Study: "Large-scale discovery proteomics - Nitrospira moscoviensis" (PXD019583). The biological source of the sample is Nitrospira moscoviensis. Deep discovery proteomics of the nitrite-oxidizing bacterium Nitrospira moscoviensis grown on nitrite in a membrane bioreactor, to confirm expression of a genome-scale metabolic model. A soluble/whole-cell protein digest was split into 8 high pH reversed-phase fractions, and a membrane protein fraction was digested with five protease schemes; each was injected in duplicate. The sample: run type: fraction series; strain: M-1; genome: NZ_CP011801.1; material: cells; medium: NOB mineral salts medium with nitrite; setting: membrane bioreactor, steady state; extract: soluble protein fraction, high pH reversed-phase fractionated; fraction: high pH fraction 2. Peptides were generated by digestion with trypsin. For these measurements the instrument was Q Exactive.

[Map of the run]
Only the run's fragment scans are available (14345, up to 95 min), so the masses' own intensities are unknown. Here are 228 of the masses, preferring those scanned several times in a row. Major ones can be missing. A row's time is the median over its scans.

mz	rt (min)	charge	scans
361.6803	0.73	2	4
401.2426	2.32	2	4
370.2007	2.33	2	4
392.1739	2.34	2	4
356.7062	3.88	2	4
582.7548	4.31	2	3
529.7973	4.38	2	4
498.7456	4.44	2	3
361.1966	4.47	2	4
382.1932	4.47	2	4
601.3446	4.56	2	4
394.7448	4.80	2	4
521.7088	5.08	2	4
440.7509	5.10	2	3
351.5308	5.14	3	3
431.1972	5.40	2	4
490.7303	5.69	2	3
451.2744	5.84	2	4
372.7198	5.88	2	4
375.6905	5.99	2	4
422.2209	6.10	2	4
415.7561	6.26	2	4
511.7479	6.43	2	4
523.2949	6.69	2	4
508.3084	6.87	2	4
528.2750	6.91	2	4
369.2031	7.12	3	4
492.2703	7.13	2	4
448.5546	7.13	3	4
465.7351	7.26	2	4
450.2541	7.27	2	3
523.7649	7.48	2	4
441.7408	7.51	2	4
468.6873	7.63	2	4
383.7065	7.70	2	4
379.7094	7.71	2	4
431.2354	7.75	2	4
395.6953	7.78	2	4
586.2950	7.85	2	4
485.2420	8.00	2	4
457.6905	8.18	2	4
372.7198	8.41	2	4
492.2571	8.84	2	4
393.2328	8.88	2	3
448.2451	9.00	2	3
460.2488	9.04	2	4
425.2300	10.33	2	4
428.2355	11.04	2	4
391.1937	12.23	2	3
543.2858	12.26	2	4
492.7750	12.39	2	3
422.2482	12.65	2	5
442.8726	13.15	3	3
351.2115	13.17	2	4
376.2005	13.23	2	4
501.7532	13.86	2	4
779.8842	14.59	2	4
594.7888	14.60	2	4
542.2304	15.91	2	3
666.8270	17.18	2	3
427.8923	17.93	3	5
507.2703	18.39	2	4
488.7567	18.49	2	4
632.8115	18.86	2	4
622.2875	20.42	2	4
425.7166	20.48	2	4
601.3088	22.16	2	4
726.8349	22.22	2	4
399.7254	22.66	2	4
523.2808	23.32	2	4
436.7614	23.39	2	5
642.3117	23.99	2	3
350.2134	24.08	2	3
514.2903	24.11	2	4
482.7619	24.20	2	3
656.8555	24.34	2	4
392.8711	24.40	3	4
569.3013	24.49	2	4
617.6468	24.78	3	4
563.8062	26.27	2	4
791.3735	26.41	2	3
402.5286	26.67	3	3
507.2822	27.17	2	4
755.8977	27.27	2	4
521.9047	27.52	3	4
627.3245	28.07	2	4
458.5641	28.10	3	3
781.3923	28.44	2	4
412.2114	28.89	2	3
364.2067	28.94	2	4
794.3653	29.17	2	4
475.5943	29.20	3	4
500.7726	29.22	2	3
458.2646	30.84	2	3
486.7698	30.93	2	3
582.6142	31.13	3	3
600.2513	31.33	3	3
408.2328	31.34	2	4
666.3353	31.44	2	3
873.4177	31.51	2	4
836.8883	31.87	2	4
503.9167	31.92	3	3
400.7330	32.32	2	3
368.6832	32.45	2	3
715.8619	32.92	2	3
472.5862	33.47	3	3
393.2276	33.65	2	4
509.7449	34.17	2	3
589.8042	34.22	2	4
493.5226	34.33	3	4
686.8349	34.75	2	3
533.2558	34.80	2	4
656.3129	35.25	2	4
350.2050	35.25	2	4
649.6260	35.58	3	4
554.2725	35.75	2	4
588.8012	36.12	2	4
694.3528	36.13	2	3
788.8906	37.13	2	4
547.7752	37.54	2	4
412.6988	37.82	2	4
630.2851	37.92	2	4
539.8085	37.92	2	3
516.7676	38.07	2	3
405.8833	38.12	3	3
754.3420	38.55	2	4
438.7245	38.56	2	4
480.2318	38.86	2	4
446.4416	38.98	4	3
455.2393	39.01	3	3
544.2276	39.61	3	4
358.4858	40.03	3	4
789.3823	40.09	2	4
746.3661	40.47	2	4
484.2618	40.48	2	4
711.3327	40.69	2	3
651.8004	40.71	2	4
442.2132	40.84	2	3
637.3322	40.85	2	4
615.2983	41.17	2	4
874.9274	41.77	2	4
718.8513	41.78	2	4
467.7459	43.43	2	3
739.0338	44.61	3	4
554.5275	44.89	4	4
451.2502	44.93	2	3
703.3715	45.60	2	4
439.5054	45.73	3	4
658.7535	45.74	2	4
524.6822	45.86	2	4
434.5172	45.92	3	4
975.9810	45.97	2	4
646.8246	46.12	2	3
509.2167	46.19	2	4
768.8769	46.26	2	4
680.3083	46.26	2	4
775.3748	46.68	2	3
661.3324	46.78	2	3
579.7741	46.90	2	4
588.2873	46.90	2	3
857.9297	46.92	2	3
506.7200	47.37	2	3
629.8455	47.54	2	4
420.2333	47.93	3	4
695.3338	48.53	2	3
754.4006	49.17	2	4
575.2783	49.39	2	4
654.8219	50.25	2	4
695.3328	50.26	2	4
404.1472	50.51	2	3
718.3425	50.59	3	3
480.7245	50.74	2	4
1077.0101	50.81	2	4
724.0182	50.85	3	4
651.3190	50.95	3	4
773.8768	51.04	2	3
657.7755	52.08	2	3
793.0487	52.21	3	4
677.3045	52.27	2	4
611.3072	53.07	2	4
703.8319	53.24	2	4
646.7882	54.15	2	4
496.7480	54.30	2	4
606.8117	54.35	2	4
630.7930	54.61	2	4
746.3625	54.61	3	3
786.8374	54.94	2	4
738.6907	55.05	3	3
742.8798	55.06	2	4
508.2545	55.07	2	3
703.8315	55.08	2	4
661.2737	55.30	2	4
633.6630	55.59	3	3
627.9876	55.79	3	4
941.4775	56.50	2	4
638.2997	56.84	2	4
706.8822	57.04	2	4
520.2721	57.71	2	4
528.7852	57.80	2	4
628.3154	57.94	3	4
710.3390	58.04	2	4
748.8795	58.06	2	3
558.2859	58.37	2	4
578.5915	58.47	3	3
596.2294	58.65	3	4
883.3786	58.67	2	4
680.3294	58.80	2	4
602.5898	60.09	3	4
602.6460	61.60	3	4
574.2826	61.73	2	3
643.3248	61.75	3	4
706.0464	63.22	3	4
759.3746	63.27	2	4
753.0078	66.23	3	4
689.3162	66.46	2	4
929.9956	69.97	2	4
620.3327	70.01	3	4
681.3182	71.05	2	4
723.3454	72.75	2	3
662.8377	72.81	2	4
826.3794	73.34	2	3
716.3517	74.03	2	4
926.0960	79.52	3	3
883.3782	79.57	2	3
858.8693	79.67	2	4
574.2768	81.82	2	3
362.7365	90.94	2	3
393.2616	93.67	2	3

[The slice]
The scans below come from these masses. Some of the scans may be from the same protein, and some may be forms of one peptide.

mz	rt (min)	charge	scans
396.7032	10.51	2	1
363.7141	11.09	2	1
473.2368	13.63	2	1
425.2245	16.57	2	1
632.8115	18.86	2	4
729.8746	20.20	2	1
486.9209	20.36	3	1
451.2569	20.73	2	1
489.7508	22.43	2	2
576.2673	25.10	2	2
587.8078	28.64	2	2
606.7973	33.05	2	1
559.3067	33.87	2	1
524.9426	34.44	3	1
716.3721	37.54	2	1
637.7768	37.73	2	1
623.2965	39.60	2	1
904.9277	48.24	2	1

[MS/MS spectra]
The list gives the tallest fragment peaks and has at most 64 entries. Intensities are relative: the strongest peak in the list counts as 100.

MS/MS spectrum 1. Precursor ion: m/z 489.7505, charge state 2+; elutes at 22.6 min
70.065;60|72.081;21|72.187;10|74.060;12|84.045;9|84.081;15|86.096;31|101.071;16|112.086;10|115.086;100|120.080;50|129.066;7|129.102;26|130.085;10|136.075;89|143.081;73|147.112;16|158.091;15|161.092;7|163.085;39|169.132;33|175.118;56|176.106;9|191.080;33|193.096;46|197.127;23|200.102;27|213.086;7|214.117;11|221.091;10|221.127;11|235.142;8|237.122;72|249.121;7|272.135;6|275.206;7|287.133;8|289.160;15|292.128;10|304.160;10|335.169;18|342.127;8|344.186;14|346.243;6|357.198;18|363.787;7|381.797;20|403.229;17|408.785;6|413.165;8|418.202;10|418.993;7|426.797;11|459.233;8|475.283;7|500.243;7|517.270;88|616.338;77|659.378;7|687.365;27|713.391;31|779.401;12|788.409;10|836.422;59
Ranking:
1. AAGYVNVER	high, 99%
Annotated peaks:
imm. V 72.08
imm. E-18 84.05
internal AG-28 101.07
imm. R-17 112.09
a(2) 115.09
internal AG 129.07
imm. Y 136.08
b(2) 143.08
y(1)-17 158.09
y(1) 175.12
internal GY-28 193.10
b(3) 200.10
internal VN 214.12
internal GY 221.09
y(2)-17 287.13
internal AGY 292.13
y(2) 304.16
y(3) 403.23
y(4)-17 500.24
y(4) 517.27
y(5) 616.34
y(6) 779.40
y(7) 836.42

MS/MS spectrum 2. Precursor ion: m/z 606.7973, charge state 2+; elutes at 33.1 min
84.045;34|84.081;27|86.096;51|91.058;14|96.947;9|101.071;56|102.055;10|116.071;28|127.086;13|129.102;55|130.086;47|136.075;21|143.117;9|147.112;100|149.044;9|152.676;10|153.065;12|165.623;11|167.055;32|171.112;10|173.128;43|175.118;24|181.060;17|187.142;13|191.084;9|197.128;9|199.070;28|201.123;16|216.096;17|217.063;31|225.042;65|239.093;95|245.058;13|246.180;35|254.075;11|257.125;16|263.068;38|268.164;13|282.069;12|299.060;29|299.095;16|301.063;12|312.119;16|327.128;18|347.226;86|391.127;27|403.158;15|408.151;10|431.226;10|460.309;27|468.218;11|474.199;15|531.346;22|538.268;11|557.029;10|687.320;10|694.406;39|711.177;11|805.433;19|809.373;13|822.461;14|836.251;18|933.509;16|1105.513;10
Ranking:
1. M(+15.99)DQQYAITVK	high, 99%
Annotated peaks:
imm. Q-17 84.05
imm. K-17 84.08
imm. L/I 86.10
imm. Q 101.07
y(1)-18 129.10
y(1)-17 130.09
imm. Y 136.08
y(1) 147.11
b(2)-64 199.07
b(2)-18 245.06
y(2) 246.18
b(2) 263.07
b(3)-64 327.13
y(3) 347.23
b(3) 391.13
y(4) 460.31
y(5) 531.35
y(6) 694.41
y(7)-17 805.43
y(7) 822.46

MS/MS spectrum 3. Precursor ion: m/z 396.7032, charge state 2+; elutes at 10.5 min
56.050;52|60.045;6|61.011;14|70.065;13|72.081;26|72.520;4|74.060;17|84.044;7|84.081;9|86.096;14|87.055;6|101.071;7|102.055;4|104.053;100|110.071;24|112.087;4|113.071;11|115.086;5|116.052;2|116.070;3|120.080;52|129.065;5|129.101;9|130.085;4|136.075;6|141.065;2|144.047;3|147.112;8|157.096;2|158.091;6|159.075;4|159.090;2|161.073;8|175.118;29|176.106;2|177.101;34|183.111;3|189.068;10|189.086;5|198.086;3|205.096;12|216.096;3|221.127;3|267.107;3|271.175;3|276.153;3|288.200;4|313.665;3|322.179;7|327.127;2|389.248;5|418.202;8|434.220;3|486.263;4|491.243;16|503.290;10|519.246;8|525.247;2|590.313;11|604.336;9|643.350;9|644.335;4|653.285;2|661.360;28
Ranking:
1. MGTNTIR	high, 99%
Annotated peaks:
imm. T 74.06
imm. L/I 86.10
imm. N 87.06
imm. M 104.05
imm. R-17 112.09
y(1)-17 158.09
a(2) 161.07
y(1) 175.12
b(2) 189.07
y(2)-17 271.18
y(2) 288.20
y(6)-18^2 322.18
y(3) 389.25
y(4)-17 486.26
y(4) 503.29
y(5) 604.34
y(6)-18 643.35
y(6)-17 644.34
y(6) 661.36

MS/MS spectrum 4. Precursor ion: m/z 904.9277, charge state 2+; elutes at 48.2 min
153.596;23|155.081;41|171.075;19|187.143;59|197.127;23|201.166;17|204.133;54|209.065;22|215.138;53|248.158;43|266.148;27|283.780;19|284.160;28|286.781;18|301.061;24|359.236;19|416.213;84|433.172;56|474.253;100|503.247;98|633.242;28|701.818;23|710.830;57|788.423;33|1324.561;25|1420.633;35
Ranking:
1. LTSSPGYDAEATISPDGK	fairly high, 90%
Annotated peaks:
internal PG 155.08
a(2) 187.14
b(2)-18 197.13
y(2) 204.13
b(2) 215.14
b(3)-18 284.16
y(4) 416.21
internal PGYD 433.17
y(5) 503.25
y(14)-18^2 701.82
y(14)^2 710.83
y(8) 788.42
y(14) 1420.63

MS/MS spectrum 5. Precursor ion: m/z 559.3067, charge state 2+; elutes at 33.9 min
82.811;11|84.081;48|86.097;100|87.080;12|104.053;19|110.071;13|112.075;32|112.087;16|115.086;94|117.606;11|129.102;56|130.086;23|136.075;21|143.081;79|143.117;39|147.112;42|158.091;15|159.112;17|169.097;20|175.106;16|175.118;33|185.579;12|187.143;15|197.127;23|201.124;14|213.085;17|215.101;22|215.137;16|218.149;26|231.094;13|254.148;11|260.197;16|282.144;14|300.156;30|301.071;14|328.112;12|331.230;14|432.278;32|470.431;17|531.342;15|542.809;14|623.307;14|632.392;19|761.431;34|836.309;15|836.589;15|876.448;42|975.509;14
Ranking:
1. AAVDETVTLAK	high, 99%
Annotated peaks:
imm. K-17 84.08
imm. L/I 86.10
a(2) 115.09
y(1)-18 129.10
y(1)-17 130.09
b(2) 143.08
y(1) 147.11
internal TL-28 187.14
internal TL-18 197.13
y(2)-17 201.12
internal ET-18 213.09
internal VD 215.10
internal TL 215.14
y(2) 218.15
internal ET 231.09
y(3) 331.23
y(4) 432.28
y(5) 531.34
y(6) 632.39
y(7) 761.43
y(8) 876.45
y(9) 975.51

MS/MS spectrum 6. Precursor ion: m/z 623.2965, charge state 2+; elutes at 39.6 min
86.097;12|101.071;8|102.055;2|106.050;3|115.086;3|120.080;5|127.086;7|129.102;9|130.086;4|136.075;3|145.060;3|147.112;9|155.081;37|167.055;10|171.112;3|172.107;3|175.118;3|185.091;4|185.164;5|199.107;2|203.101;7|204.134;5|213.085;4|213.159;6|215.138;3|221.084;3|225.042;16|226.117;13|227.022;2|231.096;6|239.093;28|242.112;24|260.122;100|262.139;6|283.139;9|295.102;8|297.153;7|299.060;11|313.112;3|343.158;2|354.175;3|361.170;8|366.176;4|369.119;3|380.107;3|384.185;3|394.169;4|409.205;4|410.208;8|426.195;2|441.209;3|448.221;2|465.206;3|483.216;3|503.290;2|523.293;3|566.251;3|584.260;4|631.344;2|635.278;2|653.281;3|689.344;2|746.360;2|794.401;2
Ranking:
1. TEGPQASITTPGS	fairly high, 90%
Annotated peaks:
imm. L/I 86.10
imm. Q 101.07
imm. E 102.06
y(1) 106.05
y(2)-18 145.06
a(2) 203.10
b(2)-18 213.09
b(2) 231.10
y(3)-18 242.11
y(3) 260.12
internal GPQ 283.14
internal PQA 297.15
y(4)-18 343.16
internal GPQA 354.18
y(4) 361.17
internal PQAS 384.19
b(6)-18 566.25
b(6) 584.26
b(7)-18 653.28

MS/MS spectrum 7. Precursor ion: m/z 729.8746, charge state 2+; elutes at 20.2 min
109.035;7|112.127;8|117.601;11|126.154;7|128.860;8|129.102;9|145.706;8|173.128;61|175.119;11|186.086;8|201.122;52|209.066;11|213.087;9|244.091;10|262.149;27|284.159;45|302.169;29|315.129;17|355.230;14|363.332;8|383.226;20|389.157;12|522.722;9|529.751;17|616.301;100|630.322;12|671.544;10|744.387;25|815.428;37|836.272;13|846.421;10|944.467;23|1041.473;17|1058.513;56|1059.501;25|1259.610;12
Ranking:
1. SLTVNEAKPQESR	high, 99%
Annotated peaks:
a(2) 173.13
y(1) 175.12
b(2) 201.12
internal NE 244.09
y(2) 262.15
b(3)-18 284.16
b(3) 302.17
internal NEA 315.13
b(4)-18 383.23
y(5) 616.30
y(6) 744.39
y(7) 815.43
y(8) 944.47
y(9) 1058.51

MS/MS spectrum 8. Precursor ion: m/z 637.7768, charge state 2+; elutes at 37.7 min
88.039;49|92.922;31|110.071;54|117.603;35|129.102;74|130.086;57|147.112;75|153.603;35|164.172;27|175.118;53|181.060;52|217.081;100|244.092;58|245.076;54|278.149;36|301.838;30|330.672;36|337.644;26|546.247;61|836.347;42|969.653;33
Ranking:
1. DENELQHMMK	fairly high, 90%
Annotated peaks:
a(1) 88.04
imm. H 110.07
y(1)-18 129.10
y(1)-17 130.09
y(1) 147.11
a(2) 217.08
internal EN 244.09
b(2) 245.08
y(2) 278.15
y(4) 546.25

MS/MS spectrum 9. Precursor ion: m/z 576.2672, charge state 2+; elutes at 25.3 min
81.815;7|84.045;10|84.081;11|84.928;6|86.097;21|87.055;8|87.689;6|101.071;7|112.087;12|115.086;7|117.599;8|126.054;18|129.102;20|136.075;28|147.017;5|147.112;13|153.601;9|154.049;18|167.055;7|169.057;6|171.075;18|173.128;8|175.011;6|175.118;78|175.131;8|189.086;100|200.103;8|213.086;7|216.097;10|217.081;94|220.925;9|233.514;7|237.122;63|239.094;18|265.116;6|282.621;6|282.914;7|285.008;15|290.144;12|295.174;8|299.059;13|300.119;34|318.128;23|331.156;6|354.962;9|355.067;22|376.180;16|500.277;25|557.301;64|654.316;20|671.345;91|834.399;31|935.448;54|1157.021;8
Ranking:
1. SETYNGPIDR	high, 99%
Annotated peaks:
imm. E-18 84.05
imm. L/I 86.10
imm. N 87.06
imm. R-17 112.09
imm. Y 136.08
y(1) 175.12
a(2) 189.09
b(2) 217.08
internal TY-28 237.12
internal TY 265.12
y(2) 290.14
b(3)-18 300.12
b(3) 318.13
y(4) 500.28
y(5) 557.30
y(6)-17 654.32
y(6) 671.35
y(7) 834.40
y(8) 935.45

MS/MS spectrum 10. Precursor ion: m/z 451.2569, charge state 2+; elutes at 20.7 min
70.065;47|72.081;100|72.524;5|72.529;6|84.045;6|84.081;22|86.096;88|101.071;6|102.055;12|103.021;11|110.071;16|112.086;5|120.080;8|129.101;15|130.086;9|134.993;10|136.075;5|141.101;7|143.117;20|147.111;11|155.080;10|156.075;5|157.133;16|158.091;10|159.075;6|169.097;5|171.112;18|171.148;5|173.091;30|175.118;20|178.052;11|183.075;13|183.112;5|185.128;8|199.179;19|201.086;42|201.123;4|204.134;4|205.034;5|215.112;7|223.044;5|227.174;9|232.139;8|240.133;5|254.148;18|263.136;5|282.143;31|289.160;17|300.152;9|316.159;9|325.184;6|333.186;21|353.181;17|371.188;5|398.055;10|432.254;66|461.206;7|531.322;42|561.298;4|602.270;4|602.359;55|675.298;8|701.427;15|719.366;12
Ranking:
1. EAVAVVTGR	high, 99%
Annotated peaks:
imm. V 72.08
imm. E-18 84.05
a(1) 102.06
imm. R-17 112.09
internal AV-28 143.12
y(1)-17 158.09
internal TG 159.08
internal AV 171.11
a(2) 173.09
y(1) 175.12
b(2)-18 183.08
internal VT-18 183.11
b(2) 201.09
internal VT 201.12
y(2)-17 215.11
y(2) 232.14
b(3)-18 282.14
b(3) 300.15
y(3)-17 316.16
y(3) 333.19
b(4)-18 353.18
b(4) 371.19
y(4) 432.25
y(5) 531.32
y(6) 602.36
y(7) 701.43

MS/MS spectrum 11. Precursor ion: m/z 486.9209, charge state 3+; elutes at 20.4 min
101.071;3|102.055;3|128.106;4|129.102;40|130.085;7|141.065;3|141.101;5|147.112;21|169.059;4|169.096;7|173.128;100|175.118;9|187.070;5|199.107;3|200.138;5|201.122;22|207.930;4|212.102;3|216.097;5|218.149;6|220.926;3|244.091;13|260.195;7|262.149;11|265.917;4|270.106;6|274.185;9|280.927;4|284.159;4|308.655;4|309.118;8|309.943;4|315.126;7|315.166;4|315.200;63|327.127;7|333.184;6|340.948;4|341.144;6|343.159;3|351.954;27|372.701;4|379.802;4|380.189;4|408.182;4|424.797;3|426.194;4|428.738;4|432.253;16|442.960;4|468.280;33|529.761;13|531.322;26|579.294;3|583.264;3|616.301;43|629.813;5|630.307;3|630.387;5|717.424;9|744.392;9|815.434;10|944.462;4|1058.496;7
The same neutral mass as scan 7, in a different charge state and at about the same time. The peaks in common include scan 7's b(2), y(1), y(2), y(5), y(6) and y(7).
Ranking:
1. SLTVNEAKPQESR	high, 99%
Annotated peaks:
imm. Q 101.07
imm. E 102.06
a(2) 173.13
y(1) 175.12
b(2) 201.12
y(2) 262.15
b(3)-18 284.16
y(5)^2 308.66
internal NEA 315.13
internal TVN 315.17
internal VNE 343.16
y(6)^2 372.70
y(9)^2 529.76
y(10)^2 579.29
y(5) 616.30
y(11)^2 629.81
y(6) 744.39
y(7) 815.43
Probably mixed in: EGASVVVTGR/2 at m/z 487.76, with b(2) 187.07, y(3) 333.18, y(4) 432.25, y(5) 531.32, y(6) 630.39, y(7) 717.42

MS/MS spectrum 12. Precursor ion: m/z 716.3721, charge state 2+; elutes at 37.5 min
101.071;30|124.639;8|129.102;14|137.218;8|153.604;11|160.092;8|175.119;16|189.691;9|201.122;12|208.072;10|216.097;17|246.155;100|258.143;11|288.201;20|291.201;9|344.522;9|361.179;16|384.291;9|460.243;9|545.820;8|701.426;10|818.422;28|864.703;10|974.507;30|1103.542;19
Ranking:
1. LSQEGVSTAVVN(+0.98)AR	high, 99%
Annotated peaks:
imm. Q 101.07
y(1) 175.12
b(2) 201.12
internal SQ 216.10
y(2) 246.16
y(3) 361.18
y(4) 460.24
y(8) 818.42
y(10) 974.51
y(11) 1103.54

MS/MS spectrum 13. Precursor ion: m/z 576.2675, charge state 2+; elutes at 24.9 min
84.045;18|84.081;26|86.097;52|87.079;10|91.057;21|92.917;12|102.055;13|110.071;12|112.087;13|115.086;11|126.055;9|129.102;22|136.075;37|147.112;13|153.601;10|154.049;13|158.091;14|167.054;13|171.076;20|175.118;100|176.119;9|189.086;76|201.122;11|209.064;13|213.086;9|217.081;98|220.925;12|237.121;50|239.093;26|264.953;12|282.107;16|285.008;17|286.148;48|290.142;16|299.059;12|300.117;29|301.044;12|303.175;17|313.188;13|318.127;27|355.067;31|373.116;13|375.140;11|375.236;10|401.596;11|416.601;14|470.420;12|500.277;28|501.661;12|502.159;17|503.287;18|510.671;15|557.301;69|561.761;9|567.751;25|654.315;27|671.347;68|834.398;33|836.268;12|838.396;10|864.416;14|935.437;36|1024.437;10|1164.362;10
Same precursor as scan 9 and at about the same time. Recurring here: that scan's b(3), y(1), y(2), y(4), y(5), y(6), y(7) and y(8).
Ranking:
1. SETYNGPIDR	high, 99%
Annotated peaks:
imm. E-18 84.05
imm. L/I 86.10
imm. E 102.06
imm. R-17 112.09
imm. Y 136.08
y(1)-17 158.09
y(1) 175.12
a(2) 189.09
b(2) 217.08
y(2) 290.14
b(3)-18 300.12
b(3) 318.13
y(4) 500.28
y(5) 557.30
precursor-17^2 567.75
y(6)-17 654.32
y(6) 671.35
y(7) 834.40
y(8) 935.44

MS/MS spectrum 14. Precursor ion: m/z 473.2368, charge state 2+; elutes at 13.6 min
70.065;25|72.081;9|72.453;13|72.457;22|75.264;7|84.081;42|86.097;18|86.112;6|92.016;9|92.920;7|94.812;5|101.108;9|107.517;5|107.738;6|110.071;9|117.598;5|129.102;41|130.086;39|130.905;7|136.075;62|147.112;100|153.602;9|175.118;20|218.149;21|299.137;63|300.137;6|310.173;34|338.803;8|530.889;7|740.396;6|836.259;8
Ranking: no reliable match

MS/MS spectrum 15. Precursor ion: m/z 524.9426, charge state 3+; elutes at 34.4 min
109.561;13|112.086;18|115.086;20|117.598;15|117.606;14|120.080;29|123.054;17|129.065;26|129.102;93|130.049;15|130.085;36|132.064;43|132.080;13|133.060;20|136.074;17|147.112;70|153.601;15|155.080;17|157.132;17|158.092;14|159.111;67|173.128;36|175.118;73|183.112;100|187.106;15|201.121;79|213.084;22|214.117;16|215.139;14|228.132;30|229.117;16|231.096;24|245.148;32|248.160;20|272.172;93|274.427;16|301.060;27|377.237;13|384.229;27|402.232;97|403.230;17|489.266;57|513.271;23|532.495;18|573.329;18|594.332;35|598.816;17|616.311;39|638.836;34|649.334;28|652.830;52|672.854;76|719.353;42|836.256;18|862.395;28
Ranking:
1. EVLNRLETESPGTK	high, 99%
Annotated peaks:
imm. R-17 112.09
y(1)-18 129.10
y(1)-17 130.09
y(1) 147.11
a(2) 201.12
b(2) 229.12
y(2) 248.16
y(4) 402.23
y(5) 489.27
internal NRLE 513.27
b(5)-18 594.33
y(11)^2 616.31
y(12)^2 672.85
y(7) 719.35

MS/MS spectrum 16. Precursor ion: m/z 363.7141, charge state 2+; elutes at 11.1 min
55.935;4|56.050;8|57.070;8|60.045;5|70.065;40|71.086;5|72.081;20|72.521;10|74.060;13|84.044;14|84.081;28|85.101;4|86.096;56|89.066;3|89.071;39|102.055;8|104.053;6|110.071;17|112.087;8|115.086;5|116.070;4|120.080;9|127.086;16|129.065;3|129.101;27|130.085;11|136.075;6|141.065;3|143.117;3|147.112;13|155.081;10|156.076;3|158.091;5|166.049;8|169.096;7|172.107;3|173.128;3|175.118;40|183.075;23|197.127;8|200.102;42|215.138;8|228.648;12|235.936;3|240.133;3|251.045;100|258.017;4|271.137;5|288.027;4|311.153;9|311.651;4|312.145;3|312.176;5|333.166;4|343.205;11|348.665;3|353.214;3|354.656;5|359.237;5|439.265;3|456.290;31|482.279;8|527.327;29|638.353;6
Ranking:
1. AQAPALR	fairly high, 95%
Annotated peaks:
imm. P 70.07
imm. Q-17 84.04
imm. L/I 86.10
imm. R-17 112.09
y(1)-17 158.09
a(2) 172.11
y(1) 175.12
b(2)-17 183.08
b(2) 200.10
y(4)^2 228.65
internal APA 240.13
b(3) 271.14
internal APAL 353.21
y(3) 359.24
y(4)-17 439.27
y(4) 456.29
y(5) 527.33
y(6)-17 638.35

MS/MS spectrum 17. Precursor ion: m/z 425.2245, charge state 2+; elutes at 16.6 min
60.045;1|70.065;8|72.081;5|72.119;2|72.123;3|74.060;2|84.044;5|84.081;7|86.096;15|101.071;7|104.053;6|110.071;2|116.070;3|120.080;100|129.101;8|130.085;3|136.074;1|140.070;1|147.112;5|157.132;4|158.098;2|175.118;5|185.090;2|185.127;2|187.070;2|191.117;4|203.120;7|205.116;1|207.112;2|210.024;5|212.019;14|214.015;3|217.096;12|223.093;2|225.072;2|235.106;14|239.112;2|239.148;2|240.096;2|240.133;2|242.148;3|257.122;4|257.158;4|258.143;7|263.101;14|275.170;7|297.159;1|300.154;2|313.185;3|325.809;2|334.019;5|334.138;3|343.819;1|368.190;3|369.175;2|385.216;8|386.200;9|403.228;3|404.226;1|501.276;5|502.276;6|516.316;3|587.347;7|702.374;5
Ranking:
1. FDAIQQK	high, 99%
Annotated peaks:
imm. Q-17 84.04
imm. K-17 84.08
imm. L/I 86.10
imm. Q 101.07
imm. F 120.08
y(1)-18 129.10
y(1)-17 130.09
y(1) 147.11
internal AI-28 157.13
internal AI 185.13
internal DA 187.07
a(2) 235.11
internal IQ 242.15
internal QQ 257.12
y(2)-18 257.16
y(2)-17 258.14
b(2) 263.10
y(2) 275.17
internal DAI 300.15
internal AIQ 313.19
b(3) 334.14
y(3)-18 385.22
y(3)-17 386.20
y(3) 403.23
y(4) 516.32
y(5) 587.35
y(6) 702.37

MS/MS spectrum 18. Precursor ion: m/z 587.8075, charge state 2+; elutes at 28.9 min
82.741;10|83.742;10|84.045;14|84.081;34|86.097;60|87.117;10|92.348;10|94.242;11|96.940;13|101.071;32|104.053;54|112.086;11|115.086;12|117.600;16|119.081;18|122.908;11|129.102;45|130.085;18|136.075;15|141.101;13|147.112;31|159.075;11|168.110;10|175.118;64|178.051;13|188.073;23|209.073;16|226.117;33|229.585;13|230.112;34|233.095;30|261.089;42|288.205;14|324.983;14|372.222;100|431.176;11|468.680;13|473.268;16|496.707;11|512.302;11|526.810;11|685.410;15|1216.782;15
Ranking:
1. METQVLTPQK	fairly high, 90%
Annotated peaks:
imm. E-18 84.05
imm. K-17 84.08
imm. L/I 86.10
imm. Q 101.07
imm. M 104.05
y(1)-18 129.10
y(1)-17 130.09
y(1) 147.11
a(2) 233.10
b(2) 261.09
y(3) 372.22
y(4) 473.27

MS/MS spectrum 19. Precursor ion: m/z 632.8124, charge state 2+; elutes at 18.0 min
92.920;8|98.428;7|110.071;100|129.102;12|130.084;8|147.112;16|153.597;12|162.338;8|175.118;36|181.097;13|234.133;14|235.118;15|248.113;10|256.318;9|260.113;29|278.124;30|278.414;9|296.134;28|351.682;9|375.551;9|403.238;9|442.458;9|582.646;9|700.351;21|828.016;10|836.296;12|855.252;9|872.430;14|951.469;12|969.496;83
Ranking:
1. ASHPTAPAEIDR	fairly high, 90%
Annotated peaks:
imm. H 110.07
y(1) 175.12
internal HP 235.12
b(3)-18 278.12
b(3) 296.13
y(9) 969.50

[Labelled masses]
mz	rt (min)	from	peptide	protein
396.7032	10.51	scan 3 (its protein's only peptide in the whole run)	MGTNTIR	Activator of Hsp90 ATPase 1 family protein (A0A0K2GB41) (rests on one peptide)
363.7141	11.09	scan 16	AQAPALR	DUF262 domain-containing protein (A0A0K2GFJ8)
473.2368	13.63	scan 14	unknown	-
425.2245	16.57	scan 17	FDAIQQK	rpsG
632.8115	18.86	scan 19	ASHPTAPAEIDR	TolB protein (A0A0K2GJK9)
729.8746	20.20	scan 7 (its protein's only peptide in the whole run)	SLTVNEAKPQESR	rbpA (rests on one peptide)
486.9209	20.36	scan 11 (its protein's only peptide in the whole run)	SLTVNEAKPQESR	rbpA (rests on one peptide)
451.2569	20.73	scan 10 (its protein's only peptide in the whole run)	EAVAVVTGR	cinA (rests on one peptide)
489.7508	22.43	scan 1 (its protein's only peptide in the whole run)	AAGYVNVER	comE (rests on one peptide)
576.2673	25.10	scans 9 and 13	SETYNGPIDR	DUF262 domain-containing protein (A0A0K2GFJ8)
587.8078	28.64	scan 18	METQVLTPQK	DUF262 domain-containing protein (A0A0K2GFJ8)
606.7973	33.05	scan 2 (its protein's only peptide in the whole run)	M(+15.99)DQQYAITVK	Uncharacterized protein (A0A0K2G894) (rests on one peptide)
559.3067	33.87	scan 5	AAVDETVTLAK	rsmB
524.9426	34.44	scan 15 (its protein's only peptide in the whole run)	EVLNRLETESPGTK	Putative PP-loop ATPase, YdaO type (A0A0K2GGT5) (rests on one peptide)
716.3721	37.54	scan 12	LSQEGVSTAVVN(+0.98)AR	dxs
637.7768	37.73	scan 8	DENELQHMMK	dxs
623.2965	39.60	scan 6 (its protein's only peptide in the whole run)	TEGPQASITTPGS	Uncharacterized protein (A0A0K2G744) (rests on one peptide)
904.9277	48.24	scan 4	LTSSPGYDAEATISPDGK	TolB protein (A0A0K2GJK9)

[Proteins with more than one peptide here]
- Scans 4 and 19: 2 peptides of TolB protein (NITMOv2_4438, A0A0K2GJK9). These scans cover residues 175-192 and 242-253 of its 376 residues.
- Scans 8 and 12: 2 peptides of 1-deoxy-D-xylulose-5-phosphate synthase (dxs, A0A0K2G973). These scans cover residues 449-458 and 521-534 of its 648 residues.
- Scans 9, 13, 16 and 18: 3 peptides of DUF262 domain-containing protein (NITMOv2_3340, A0A0K2GFJ8). These scans cover residues 1-10, 108-114 and 341-350 of its 731 residues.